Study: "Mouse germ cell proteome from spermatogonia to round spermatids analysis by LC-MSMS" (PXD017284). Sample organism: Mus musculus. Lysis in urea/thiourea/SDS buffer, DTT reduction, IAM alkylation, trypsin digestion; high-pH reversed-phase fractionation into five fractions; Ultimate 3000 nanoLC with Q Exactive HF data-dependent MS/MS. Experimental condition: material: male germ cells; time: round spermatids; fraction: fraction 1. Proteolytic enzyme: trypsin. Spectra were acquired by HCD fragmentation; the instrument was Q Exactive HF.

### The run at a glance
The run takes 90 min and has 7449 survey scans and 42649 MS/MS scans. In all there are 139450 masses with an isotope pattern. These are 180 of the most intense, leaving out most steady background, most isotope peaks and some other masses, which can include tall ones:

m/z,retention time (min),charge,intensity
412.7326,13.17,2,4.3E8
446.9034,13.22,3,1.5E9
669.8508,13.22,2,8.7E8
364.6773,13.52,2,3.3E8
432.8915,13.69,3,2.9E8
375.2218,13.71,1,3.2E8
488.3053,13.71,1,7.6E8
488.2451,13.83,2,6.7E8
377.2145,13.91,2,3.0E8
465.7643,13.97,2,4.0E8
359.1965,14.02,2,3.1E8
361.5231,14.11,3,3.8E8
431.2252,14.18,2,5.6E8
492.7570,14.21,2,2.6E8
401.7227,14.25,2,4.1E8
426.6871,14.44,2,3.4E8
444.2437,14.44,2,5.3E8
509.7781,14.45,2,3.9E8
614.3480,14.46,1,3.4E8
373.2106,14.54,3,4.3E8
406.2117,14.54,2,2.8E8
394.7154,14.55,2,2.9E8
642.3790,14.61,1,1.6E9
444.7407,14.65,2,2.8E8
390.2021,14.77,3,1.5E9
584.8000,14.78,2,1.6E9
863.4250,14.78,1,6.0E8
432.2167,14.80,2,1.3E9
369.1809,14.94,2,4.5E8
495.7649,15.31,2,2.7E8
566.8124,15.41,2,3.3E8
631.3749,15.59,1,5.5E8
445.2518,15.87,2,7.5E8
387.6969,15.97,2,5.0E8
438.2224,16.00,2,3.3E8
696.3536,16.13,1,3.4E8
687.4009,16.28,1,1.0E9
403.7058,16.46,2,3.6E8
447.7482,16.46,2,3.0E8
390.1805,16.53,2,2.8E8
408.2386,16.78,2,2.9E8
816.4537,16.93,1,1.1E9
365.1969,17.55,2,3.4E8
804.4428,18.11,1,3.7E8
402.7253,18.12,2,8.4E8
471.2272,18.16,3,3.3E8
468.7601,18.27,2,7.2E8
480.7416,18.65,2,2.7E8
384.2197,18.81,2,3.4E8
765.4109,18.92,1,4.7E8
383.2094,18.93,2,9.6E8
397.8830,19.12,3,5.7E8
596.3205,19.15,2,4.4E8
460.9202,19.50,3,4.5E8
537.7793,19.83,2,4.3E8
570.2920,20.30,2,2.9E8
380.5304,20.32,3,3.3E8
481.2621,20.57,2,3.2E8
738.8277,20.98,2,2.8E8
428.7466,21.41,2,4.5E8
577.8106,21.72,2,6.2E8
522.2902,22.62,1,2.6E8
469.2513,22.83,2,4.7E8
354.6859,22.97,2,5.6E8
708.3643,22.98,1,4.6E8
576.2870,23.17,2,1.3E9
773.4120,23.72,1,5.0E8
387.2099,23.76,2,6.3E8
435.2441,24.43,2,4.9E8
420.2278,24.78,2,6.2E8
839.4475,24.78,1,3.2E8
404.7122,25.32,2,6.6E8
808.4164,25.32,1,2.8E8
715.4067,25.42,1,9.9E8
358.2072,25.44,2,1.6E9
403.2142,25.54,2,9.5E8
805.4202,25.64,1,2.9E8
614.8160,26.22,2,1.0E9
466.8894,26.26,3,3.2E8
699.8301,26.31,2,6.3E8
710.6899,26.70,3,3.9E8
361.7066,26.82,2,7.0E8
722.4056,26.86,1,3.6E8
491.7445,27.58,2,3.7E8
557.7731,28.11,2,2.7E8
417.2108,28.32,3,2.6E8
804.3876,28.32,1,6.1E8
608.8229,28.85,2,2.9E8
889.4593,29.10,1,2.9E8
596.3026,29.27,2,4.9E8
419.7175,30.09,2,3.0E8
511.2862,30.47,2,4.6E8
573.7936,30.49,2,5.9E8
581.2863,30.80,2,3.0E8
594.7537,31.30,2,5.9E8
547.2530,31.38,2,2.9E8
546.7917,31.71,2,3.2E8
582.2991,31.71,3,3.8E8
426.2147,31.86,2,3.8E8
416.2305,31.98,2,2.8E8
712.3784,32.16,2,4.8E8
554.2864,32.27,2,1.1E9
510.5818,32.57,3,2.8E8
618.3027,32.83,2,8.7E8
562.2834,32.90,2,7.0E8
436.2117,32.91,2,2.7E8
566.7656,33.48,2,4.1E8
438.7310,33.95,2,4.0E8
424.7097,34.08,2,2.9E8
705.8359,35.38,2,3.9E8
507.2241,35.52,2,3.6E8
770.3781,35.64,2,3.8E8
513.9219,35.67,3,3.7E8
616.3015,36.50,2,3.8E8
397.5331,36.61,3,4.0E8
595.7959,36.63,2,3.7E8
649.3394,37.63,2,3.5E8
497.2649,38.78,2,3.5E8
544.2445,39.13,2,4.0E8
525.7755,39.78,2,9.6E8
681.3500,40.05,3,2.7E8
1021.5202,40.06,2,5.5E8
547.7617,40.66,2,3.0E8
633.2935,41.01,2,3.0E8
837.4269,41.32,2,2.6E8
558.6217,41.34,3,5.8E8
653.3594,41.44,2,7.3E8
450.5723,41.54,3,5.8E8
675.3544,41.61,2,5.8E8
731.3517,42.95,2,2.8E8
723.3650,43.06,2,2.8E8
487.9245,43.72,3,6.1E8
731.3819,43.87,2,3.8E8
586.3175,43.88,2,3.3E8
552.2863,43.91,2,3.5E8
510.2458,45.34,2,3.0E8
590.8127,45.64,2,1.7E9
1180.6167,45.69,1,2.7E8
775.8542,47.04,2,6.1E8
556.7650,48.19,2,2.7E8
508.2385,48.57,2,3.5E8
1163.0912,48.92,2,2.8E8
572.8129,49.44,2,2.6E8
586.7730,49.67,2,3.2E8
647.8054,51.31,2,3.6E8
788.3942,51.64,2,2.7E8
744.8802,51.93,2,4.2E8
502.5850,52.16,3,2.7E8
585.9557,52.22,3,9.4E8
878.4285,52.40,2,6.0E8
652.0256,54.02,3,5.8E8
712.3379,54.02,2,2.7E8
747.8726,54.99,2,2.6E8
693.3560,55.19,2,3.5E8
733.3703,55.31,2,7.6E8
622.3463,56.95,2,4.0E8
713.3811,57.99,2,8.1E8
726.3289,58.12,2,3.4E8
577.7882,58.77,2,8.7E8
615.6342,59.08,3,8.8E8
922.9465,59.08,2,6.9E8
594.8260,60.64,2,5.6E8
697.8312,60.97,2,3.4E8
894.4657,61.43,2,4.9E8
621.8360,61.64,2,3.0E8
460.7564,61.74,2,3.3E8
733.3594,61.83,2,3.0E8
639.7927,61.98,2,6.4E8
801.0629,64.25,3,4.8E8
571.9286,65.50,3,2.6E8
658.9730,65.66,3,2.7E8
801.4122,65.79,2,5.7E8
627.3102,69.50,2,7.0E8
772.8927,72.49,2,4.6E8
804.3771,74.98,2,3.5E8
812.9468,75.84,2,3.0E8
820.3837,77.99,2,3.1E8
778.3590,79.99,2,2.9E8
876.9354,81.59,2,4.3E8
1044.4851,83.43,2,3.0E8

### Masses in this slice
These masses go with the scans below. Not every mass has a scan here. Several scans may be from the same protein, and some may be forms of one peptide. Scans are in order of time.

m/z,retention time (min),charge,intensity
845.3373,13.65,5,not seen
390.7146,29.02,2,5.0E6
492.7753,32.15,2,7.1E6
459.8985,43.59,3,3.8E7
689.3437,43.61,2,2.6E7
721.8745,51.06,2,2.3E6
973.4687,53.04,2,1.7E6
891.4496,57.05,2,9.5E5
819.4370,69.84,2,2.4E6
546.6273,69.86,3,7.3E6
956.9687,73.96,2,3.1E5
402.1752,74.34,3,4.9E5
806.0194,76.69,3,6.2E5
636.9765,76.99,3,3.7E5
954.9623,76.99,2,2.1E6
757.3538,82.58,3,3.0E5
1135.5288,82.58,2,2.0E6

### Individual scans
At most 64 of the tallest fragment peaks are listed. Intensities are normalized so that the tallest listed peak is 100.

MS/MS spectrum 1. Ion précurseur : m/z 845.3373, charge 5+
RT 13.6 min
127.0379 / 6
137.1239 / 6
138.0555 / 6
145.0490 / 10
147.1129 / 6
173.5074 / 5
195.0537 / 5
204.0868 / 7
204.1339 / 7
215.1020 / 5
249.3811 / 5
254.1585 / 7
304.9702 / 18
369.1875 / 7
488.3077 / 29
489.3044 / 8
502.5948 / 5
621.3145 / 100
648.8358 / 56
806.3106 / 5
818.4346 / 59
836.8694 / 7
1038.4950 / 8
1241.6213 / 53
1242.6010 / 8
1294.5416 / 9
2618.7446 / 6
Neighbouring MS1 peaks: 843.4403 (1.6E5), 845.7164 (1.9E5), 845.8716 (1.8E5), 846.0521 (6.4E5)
Peak identities: no ion series assigned
First choice: none found

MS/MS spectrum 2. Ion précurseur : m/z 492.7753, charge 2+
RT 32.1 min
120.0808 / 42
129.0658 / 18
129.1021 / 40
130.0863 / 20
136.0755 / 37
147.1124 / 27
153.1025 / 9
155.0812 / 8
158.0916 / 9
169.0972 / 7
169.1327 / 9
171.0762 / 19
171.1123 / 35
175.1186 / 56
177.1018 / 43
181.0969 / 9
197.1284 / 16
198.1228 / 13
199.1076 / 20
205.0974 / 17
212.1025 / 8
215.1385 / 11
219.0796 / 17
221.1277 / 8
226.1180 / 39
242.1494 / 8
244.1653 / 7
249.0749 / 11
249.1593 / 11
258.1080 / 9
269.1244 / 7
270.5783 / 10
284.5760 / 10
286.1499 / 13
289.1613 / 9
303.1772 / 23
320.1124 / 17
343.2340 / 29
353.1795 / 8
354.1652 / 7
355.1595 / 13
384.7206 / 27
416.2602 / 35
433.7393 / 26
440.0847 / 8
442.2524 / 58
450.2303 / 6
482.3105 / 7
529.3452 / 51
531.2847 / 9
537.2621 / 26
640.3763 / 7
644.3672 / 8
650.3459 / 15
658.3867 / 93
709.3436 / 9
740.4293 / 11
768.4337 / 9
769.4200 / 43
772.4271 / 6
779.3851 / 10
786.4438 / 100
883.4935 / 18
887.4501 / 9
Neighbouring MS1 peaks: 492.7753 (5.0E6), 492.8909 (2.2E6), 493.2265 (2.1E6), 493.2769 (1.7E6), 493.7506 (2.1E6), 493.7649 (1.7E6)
Peak identities:
158.0916	y1-NH3
171.1123	a2
175.1186	y1
181.0969	b2-H2O
198.1228	PQ-CO internal
199.1076	b2
226.1180	PQ internal
242.1494	LQ internal
258.1080	QE internal
286.1499	y2-NH3
303.1772	y2
355.1595	PQE internal
384.7206	y6-H2O^2
416.2602	y3
433.7393	y7-NH3^2
442.2524	y7^2
529.3452	y4
640.3763	y5-H2O
658.3867	y5
768.4337	y6-H2O
769.4200	y6-NH3
786.4438	y6
883.4935	y7
First choice: TPQELLQR
Certainty: confident

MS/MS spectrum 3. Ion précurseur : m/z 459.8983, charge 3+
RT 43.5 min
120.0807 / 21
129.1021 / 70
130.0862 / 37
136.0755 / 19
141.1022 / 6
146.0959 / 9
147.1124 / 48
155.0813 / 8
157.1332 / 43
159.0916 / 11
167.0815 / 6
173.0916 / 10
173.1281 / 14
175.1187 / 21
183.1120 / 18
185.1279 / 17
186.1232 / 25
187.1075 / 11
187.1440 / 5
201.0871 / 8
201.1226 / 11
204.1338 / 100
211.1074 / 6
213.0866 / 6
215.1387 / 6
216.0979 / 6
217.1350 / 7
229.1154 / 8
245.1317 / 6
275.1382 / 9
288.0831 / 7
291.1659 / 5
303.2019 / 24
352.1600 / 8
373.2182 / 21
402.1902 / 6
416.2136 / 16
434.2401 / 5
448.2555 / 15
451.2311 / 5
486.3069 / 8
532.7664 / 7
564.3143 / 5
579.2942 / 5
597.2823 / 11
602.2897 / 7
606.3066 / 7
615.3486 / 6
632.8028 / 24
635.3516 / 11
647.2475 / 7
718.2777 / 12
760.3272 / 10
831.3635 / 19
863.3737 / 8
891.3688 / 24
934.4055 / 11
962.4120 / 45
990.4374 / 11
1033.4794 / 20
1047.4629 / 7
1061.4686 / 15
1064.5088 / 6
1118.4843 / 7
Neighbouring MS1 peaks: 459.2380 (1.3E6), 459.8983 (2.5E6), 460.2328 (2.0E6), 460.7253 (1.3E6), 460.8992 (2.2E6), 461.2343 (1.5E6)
Peak identities:
129.1021	y1-H2O
130.0862	y1-NH3
147.1124	y1
157.1332	a2
185.1279	b2
186.1232	y2-H2O
187.1075	y2-NH3
204.1338	y2
303.2019	y3
434.2401	y4
532.7664	y9^2
597.2823	y10^2
632.8028	y11^2
831.3635	b7
First choice: LAEMDRDLMVGK
Certainty: confident

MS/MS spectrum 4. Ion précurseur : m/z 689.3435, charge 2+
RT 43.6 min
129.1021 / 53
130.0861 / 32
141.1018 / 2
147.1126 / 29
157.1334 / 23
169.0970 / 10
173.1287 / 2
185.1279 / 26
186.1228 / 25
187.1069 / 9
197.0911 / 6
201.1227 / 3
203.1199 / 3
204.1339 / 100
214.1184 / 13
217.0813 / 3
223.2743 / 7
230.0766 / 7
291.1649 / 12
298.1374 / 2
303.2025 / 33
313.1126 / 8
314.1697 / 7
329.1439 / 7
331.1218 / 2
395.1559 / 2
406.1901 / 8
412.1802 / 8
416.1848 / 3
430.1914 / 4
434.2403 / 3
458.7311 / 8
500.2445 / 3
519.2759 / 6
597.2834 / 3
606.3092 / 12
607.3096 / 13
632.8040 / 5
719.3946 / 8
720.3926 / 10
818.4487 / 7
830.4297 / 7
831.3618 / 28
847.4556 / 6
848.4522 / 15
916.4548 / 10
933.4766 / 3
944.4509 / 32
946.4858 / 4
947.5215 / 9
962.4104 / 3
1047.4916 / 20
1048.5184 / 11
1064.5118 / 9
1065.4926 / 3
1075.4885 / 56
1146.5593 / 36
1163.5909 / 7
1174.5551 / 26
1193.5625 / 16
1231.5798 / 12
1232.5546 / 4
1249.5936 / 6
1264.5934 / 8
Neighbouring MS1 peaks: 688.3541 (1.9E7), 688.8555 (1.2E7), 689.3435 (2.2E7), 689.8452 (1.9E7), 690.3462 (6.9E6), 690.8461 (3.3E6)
Same neutral mass as scan 3, at another charge and at about the same time. Shared peaks include that scan's b2, b7, y1, y2, y3, y4, y10^2 and y11^2.
Peak identities:
129.1021	y1-H2O
130.0861	y1-NH3
147.1126	y1
157.1334	a2
185.1279	b2
186.1228	y2-H2O
187.1069	y2-NH3
204.1339	y2
303.2025	y3
314.1697	b3
416.1848	b7^2
434.2403	y4
458.7311	y8-NH3^2
500.2445	DRDL internal
597.2834	y10^2
632.8040	y11^2
818.4487	y7
831.3618	b7
916.4548	y8-NH3
933.4766	y8
944.4509	b8
1047.4916	y9-NH3
1064.5118	y9
1075.4885	b9
1146.5593	a10
1174.5551	b10
1193.5625	y10
1231.5798	b11
1264.5934	y11
First choice: LAEMDRDLMVGK
Certainty: confident
Likely interfering peptide: VNDTVQISLDSGK (2+), giving b2 214.1184, y3 291.1649, b3 329.1439, y4 406.1901, b4 430.1914, y5 519.2759, y6 606.3092, y7 719.3946

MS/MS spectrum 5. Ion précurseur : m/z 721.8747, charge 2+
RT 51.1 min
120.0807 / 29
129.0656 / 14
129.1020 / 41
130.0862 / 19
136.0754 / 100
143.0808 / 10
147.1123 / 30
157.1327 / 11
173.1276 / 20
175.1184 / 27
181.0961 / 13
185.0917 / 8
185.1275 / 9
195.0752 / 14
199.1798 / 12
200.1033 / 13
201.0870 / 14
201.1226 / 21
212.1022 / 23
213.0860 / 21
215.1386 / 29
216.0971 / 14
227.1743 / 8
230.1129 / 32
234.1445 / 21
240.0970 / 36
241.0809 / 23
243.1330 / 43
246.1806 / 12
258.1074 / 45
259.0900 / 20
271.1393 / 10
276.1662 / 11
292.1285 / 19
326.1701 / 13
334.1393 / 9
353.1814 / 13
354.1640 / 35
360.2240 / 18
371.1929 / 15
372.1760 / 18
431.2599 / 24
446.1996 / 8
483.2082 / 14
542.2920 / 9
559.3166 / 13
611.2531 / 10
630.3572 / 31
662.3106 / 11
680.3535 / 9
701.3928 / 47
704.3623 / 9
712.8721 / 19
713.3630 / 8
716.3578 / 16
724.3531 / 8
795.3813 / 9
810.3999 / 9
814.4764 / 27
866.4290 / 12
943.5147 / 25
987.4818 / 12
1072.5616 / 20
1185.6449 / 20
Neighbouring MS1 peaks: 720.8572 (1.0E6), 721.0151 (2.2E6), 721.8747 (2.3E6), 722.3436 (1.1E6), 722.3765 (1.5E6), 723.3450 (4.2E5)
Peak identities:
129.1020	y1-H2O
130.0862	y1-NH3
143.0808	AA internal
147.1123	y1
157.1327	LA-CO internal
185.1275	LA internal
200.1033	AQ internal
215.1386	EL-CO internal
230.1129	a2
240.0970	b2-H2O
241.0809	b2-NH3
243.1330	EL internal
246.1806	y2
258.1074	b2
259.0900	EE internal
271.1393	AAQ internal
353.1814	b3-H2O
354.1640	b3-NH3
360.2240	y3
371.1929	b3
372.1760	ELE internal
431.2599	y4
483.2082	b4-NH3
542.2920	y5-NH3
559.3166	y5
630.3572	y6
701.3928	y7
712.8721	p-H2O^2
713.3630	p-NH3^2
724.3531	b6-H2O
795.3813	b7-H2O
814.4764	y8
866.4290	b8-H2O
943.5147	y9
1072.5616	y10
1185.6449	y11
First choice: QELEELAAQANVK
Certainty: confident

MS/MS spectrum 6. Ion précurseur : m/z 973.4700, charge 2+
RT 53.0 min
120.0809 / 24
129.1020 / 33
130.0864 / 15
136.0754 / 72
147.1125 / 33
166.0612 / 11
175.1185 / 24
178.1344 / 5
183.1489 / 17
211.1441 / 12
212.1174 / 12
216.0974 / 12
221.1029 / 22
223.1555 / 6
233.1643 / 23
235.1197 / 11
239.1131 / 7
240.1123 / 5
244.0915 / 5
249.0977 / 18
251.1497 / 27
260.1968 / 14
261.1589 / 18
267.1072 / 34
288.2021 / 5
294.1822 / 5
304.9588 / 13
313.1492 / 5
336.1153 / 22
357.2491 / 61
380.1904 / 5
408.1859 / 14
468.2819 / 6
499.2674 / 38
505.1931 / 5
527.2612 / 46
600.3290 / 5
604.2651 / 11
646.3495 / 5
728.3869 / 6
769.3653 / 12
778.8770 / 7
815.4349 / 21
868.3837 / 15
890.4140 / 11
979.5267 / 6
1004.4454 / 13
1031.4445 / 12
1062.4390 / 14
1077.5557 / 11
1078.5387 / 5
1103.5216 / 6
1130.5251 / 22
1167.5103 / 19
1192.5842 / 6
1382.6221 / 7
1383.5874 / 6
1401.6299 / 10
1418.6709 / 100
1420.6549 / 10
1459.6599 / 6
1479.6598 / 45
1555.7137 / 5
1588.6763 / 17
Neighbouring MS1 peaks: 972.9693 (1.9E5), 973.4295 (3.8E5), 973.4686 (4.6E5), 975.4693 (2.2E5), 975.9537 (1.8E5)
Peak identities:
120.0809	F immonium
129.1020	y1-H2O
130.0864	y1-NH3
136.0754	Y immonium
147.1125	y1
183.1489	PL-CO internal
211.1441	PL internal
216.0974	SQ internal
233.1643	a2
235.1197	HP internal
239.1131	EH-CO internal
244.0915	NE internal
249.0977	EH-H2O internal
260.1968	y2
261.1589	b2
267.1072	EH internal
357.2491	y3
380.1904	LEH internal
468.2819	y4-H2O
499.2674	a4
505.1931	PEDY internal
527.2612	b4
600.3290	y5
728.3869	y6
769.3653	y13-H2O^2
815.4349	y7
868.3837	b7
1031.4445	b8
1077.5557	y9
1130.5251	b9
1192.5842	y10
1418.6709	y12
1459.6599	b12
1588.6763	b13
First choice: FLEHPEDYVSQNEPLK with an M+1 precursor
Certainty: confident

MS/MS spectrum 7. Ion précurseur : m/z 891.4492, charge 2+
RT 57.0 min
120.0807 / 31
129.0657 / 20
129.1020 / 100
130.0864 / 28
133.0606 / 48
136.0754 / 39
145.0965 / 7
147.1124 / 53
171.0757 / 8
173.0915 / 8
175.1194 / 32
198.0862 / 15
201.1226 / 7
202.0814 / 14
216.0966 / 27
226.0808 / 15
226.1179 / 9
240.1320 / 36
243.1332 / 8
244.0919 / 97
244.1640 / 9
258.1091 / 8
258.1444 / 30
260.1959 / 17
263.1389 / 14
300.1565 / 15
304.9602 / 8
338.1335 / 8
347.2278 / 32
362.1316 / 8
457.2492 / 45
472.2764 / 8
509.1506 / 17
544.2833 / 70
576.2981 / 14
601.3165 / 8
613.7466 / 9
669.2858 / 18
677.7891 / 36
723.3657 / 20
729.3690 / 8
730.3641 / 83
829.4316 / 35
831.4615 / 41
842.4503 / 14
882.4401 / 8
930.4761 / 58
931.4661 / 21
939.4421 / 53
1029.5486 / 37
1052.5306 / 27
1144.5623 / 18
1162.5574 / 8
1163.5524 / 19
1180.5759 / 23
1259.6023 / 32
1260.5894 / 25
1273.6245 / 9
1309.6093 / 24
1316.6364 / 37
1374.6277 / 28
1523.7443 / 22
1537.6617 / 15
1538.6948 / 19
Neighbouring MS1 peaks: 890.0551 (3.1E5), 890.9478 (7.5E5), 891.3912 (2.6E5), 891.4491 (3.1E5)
Peak identities:
120.0807	F immonium
129.1020	y1-H2O
130.0864	y1-NH3
147.1124	y1
240.1320	b2-H2O
258.1444	b2
260.1959	y2
347.2278	y3
472.2764	b4
576.2981	y5
601.3165	b5
723.3657	y6
729.3690	b6
842.4503	b7
882.4401	p-NH3^2
939.4421	y8
1052.5306	y9
1162.5574	y10-H2O
1163.5524	y10-NH3
1180.5759	y10
1309.6093	y11
1523.7443	y13
First choice: KETLEQLSEFNDSLK with an M+1 precursor
Certainty: confident

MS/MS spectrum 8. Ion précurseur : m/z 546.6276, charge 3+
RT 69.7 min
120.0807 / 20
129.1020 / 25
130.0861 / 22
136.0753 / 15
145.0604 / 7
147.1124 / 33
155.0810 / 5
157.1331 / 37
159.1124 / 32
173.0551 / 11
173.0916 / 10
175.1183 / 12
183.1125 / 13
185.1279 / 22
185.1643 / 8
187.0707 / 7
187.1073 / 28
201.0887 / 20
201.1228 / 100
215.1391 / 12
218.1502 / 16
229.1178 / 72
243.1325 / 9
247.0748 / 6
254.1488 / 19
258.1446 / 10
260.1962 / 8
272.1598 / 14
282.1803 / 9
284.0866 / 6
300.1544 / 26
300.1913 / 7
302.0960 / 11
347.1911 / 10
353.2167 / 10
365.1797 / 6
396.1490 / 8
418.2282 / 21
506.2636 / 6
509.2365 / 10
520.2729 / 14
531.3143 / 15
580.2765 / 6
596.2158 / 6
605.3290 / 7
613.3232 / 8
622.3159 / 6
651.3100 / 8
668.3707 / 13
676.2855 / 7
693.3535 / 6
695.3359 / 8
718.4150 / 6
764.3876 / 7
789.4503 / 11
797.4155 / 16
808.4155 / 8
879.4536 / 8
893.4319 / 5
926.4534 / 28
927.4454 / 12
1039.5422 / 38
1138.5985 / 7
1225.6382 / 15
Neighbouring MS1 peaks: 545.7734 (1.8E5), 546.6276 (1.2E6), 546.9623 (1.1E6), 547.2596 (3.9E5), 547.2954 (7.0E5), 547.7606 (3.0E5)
Peak identities:
129.1020	y1-H2O
130.0861	y1-NH3
147.1124	y1
157.1331	AL-CO internal
159.1124	SV-CO internal
185.1279	AL internal
187.1073	SV internal
201.1228	a2
215.1391	LE-CO internal
229.1178	b2
243.1325	LE internal
258.1446	y2-H2O
272.1598	a3
282.1803	LSV-H2O internal
300.1544	b3
300.1913	LSV internal
347.1911	y3
396.1490	EEH internal
418.2282	y4
509.2365	LEEH internal
520.2729	y9^2
531.3143	y5
613.3232	y11^2
668.3707	y6
797.4155	y7
926.4534	y8
1039.5422	y9
1138.5985	y10
1225.6382	y11
First choice: VEALSVLEEHIAAEK
Certainty: confident

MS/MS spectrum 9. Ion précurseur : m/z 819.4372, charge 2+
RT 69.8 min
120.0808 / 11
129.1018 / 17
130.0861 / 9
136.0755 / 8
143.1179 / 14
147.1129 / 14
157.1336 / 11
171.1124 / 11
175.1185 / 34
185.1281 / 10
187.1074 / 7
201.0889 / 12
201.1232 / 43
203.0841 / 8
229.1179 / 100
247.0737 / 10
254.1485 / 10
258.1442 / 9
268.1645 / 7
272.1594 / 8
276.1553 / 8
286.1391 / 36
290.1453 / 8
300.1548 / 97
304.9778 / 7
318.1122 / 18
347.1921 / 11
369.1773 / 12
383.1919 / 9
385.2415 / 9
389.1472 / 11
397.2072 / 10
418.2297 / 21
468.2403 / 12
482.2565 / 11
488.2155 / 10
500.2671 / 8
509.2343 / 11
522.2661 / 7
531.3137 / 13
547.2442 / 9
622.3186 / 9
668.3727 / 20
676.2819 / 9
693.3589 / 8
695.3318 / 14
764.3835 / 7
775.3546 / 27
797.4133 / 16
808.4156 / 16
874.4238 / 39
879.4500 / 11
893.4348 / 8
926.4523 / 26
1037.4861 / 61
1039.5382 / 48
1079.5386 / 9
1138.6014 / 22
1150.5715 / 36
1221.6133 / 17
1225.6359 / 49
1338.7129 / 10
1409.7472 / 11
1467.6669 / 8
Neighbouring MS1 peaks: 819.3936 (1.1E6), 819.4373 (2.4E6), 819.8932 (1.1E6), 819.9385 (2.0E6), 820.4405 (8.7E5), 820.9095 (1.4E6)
Same neutral mass as scan 8, at another charge and at about the same time. Recurring here: that scan's y4, y5, y6, y7, y8, y9, y10 and y11.
Peak identities:
129.1018	y1-H2O
130.0861	y1-NH3
147.1129	y1
157.1336	AL-CO internal
185.1281	AL internal
187.1074	SV internal
201.1232	a2
229.1179	b2
258.1442	y2-H2O
272.1594	a3
276.1553	y2
300.1548	b3
347.1921	y3
418.2297	y4
482.2565	b5-H2O
500.2671	b5
509.2343	LEEH internal
531.3137	y5
668.3727	y6
797.4133	y7
926.4523	y8
1039.5382	y9
1138.6014	y10
1225.6359	y11
1338.7129	y12
1409.7472	y13
First choice: VEALSVLEEHIAAEK
Certainty: confident

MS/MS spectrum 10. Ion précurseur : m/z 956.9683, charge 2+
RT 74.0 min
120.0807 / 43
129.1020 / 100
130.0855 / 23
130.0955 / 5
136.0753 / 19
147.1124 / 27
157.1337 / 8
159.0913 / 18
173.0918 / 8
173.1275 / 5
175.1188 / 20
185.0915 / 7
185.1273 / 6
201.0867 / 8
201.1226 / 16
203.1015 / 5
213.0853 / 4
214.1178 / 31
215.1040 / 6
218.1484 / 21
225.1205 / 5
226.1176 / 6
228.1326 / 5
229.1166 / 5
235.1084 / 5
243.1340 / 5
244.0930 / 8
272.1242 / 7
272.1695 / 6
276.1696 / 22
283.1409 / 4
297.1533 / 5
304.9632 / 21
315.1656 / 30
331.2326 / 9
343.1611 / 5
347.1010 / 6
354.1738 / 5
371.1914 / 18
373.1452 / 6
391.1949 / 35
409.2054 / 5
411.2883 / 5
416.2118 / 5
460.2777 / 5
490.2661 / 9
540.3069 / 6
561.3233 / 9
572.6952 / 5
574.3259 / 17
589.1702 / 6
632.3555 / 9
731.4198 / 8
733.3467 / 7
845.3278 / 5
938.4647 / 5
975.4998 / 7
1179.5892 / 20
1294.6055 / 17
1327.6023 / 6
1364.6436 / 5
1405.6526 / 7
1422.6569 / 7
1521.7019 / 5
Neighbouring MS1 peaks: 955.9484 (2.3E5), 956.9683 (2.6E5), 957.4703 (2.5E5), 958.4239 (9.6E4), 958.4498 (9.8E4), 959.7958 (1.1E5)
Peak identities:
120.0807	F immonium
129.1020	y1-H2O
130.0855	y1-NH3
147.1124	y1
201.1226	y2-NH3
218.1484	y2
276.1696	b2
331.2326	y3
343.1611	DVQ internal
391.1949	b3
460.2777	y4
490.2661	b4
561.3233	y5
632.3555	y6
731.4198	y7
733.3467	b6
975.4998	y9
1179.5892	y11
1294.6055	y12
1405.6526	y13-NH3
1422.6569	y13
First choice: FKDVQDGFEDVATELAK with an M+1 precursor
Certainty: confident

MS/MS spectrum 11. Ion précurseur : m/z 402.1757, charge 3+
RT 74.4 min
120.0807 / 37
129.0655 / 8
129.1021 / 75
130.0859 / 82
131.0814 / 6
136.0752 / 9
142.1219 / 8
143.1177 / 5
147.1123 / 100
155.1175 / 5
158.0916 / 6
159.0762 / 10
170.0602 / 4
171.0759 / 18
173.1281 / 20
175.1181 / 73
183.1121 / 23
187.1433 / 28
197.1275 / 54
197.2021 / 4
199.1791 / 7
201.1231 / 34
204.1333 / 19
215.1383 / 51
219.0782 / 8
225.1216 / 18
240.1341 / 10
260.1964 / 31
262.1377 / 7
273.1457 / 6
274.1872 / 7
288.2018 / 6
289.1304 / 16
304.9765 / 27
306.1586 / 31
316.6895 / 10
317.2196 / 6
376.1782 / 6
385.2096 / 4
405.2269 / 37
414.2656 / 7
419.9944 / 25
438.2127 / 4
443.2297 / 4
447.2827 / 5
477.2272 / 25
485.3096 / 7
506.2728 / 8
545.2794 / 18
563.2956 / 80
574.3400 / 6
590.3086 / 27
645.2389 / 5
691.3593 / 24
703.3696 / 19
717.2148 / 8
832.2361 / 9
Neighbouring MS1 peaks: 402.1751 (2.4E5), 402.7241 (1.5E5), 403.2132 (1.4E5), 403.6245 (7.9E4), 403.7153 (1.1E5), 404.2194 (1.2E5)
Peak identities: no ion series assigned
First choice: no peptide assigned

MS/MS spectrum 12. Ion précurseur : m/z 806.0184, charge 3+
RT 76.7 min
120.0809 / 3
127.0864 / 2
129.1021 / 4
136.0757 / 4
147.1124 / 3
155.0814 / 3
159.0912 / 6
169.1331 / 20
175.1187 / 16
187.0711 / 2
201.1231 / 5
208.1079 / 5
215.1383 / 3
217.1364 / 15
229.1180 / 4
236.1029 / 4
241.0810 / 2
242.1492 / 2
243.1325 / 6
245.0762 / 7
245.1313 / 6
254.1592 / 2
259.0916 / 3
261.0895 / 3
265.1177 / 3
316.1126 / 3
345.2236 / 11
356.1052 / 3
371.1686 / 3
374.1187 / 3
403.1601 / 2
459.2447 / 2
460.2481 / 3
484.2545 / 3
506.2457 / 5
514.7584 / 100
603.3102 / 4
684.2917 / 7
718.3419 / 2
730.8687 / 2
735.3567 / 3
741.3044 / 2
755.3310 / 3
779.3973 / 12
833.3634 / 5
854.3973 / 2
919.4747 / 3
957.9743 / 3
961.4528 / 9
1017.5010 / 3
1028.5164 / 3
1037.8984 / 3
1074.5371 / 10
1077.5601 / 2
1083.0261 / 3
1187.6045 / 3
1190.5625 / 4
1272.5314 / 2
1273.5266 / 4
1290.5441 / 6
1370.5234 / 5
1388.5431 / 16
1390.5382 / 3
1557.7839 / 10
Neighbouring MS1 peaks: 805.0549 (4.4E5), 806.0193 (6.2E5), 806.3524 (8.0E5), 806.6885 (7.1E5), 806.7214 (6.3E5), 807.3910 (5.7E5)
Peak identities:
120.0809	F immonium
127.0864	PG-CO internal
155.0814	PG internal
175.1187	y1
187.0711	DA internal
245.0762	ED internal
254.1592	PR internal
316.1126	DAE internal
345.2236	y3
460.2481	y4
506.2457	y9-NH3^2
514.7584	y9^2
684.2917	PRDAED internal
1028.5164	y9
1273.5266	b11
1370.5234	b12-H2O
1388.5431	b12
First choice: NPPGFAFVEFEDPRDAEDAVR plus a calcium ion in place of two protons (+37.947 Da), site not determined
Certainty: possible

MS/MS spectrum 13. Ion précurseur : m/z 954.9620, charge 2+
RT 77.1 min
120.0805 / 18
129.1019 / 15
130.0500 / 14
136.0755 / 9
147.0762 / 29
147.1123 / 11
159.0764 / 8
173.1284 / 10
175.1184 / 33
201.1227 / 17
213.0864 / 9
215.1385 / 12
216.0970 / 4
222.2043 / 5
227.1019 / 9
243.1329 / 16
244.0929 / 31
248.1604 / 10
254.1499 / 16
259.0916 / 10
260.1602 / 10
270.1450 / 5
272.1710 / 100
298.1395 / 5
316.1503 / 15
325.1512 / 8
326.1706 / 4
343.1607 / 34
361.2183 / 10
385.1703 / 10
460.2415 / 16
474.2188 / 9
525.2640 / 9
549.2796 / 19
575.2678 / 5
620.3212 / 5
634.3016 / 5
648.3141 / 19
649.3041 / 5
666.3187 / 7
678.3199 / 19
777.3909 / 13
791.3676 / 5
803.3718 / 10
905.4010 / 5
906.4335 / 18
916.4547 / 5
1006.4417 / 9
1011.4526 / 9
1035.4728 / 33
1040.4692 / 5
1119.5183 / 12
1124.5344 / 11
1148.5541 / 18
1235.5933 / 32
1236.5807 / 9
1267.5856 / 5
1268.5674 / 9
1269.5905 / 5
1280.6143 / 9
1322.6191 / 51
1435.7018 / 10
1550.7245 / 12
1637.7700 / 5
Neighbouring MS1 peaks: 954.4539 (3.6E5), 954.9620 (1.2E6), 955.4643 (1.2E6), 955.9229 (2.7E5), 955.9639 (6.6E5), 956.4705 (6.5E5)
Peak identities:
159.0764	b2
175.1184	y1
254.1499	b3-H2O
298.1395	LSD-H2O internal
316.1503	LSD internal
361.2183	y3
474.2188	b5
549.2796	y5
678.3199	y6
777.3909	y7
906.4335	y8
1035.4728	y9
1148.5541	y10
1235.5933	y11
1322.6191	y12
1435.7018	y13
1550.7245	y14
1637.7700	y15
First choice: ASLSDLSSLEEVEGMSVR
Certainty: confident

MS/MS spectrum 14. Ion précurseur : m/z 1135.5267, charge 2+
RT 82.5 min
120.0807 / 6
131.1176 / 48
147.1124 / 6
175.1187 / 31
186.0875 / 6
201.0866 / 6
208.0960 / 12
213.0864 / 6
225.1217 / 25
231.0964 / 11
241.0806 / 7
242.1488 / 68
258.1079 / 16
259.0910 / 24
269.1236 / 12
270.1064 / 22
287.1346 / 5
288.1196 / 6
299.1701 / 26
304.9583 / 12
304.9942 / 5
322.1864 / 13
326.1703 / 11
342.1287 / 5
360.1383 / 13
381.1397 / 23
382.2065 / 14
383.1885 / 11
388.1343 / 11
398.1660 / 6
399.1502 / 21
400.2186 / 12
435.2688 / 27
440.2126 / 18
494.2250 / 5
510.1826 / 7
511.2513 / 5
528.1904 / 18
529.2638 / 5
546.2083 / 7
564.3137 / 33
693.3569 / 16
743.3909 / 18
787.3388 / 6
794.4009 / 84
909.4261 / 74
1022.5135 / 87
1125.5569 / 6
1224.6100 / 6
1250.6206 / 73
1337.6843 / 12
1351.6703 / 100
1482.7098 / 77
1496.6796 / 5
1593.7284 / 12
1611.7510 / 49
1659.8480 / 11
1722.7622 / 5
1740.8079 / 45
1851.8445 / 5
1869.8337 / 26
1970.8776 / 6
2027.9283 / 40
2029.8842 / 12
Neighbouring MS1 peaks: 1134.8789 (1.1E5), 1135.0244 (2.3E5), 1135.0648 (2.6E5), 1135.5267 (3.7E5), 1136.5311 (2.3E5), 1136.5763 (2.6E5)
Peak identities:
120.0807	F immonium
175.1187	y1
186.0875	QG internal
213.0864	TE-H2O internal
225.1217	b2-NH3
231.0964	TE internal
241.0806	EE-H2O internal
242.1488	b2
259.0910	EE internal
269.1236	QGT-H2O internal
270.1064	GTE-H2O internal
287.1346	QGT internal
288.1196	GTE internal
299.1701	b3
322.1864	y2
342.1287	TEE-H2O internal
360.1383	TEE internal
382.2065	b4-H2O
383.1885	b4-NH3
388.1343	EEE internal
400.2186	b4
435.2688	y3
511.2513	b5-H2O
529.2638	b5
564.3137	y4
693.3569	y5
787.3388	b7
794.4009	y6
909.4261	y7
1022.5135	y8
1250.6206	y10
1351.6703	y11
1482.7098	y12
1593.7284	y13-H2O
1611.7510	y13
1740.8079	y14
1851.8445	y15-H2O
1869.8337	y15
1970.8776	y16
First choice: LQGTEEEMTDIIDTEELFR with an M+1 precursor
Certainty: confident

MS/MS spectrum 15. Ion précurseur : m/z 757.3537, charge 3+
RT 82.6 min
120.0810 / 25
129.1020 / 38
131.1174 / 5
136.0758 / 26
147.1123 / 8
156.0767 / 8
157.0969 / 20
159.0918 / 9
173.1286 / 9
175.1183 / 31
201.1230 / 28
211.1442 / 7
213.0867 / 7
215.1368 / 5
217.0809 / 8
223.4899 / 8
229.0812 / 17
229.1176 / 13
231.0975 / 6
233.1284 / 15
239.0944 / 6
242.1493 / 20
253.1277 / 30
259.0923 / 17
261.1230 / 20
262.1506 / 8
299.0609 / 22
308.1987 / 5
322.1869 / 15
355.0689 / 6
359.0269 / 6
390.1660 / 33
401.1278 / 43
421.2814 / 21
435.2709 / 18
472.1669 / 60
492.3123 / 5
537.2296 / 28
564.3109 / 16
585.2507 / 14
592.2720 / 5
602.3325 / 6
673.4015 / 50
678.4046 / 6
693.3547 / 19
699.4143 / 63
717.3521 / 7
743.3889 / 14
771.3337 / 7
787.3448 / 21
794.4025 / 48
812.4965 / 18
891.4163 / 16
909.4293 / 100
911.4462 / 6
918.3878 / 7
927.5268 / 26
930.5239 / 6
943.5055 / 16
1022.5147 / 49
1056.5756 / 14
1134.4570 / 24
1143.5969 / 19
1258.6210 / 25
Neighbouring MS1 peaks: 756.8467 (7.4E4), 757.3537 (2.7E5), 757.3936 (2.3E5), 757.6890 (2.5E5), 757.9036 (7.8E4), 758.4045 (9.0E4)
Peak identities:
120.0810	F immonium
175.1183	y1
242.1493	b2
322.1869	y2
435.2709	y3
564.3109	y4
693.3547	y5
787.3448	b7
794.4025	y6
891.4163	y7-H2O
909.4293	y7
918.3878	b8
1022.5147	y8
1134.4570	b10
First choice: LQGTEEEMTDIIDTEELFR with an M+1 precursor
Certainty: confident

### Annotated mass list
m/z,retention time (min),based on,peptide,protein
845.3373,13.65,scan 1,unknown,-
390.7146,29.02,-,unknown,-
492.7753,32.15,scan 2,TPQELLQR,Ak9
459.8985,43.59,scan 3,LAEMDRDLMVGK,Lzic
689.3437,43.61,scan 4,LAEMDRDLMVGK,Lzic
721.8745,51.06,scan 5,QELEELAAQANVK,Ak9
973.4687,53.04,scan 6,FLEHPEDYVSQNEPLK with an M+1 precursor,Ak9
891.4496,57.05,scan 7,KETLEQLSEFNDSLK with an M+1 precursor,Lzic
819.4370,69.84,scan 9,VEALSVLEEHIAAEK,Ak9
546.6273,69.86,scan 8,VEALSVLEEHIAAEK,Ak9
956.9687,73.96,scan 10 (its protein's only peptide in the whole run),FKDVQDGFEDVATELAK with an M+1 precursor,Lrrcc1 (rests on one peptide)
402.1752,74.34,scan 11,unknown,-
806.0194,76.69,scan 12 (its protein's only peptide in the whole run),"NPPGFAFVEFEDPRDAEDAVR plus a calcium ion in place of two protons (+37.947 Da), site not determined (only a guess)","Srsf7, if the peptide is right (rests on one peptide)"
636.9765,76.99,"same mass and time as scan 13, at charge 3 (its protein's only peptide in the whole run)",ASLSDLSSLEEVEGMSVR,Rnf34 (rests on one peptide)
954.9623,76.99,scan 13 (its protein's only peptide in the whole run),ASLSDLSSLEEVEGMSVR,Rnf34 (rests on one peptide)
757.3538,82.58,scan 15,LQGTEEEMTDIIDTEELFR with an M+1 precursor,Ak9
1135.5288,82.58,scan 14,LQGTEEEMTDIIDTEELFR with an M+1 precursor,Ak9

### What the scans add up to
- Scans 2, 5, 6, 8, 9, 14 and 15: 5 peptides of Adenylate kinase 9 (Ak9, G3UYQ4). These scans cover residues 60-74, 299-317, 847-854, 957-972 and 1038-1050 of its 1894 residues.
- Scans 3, 4 and 7: 2 peptides of Protein LZIC (Lzic, Q8K3C3). These scans cover residues 47-61 and 110-121 of its 190 residues.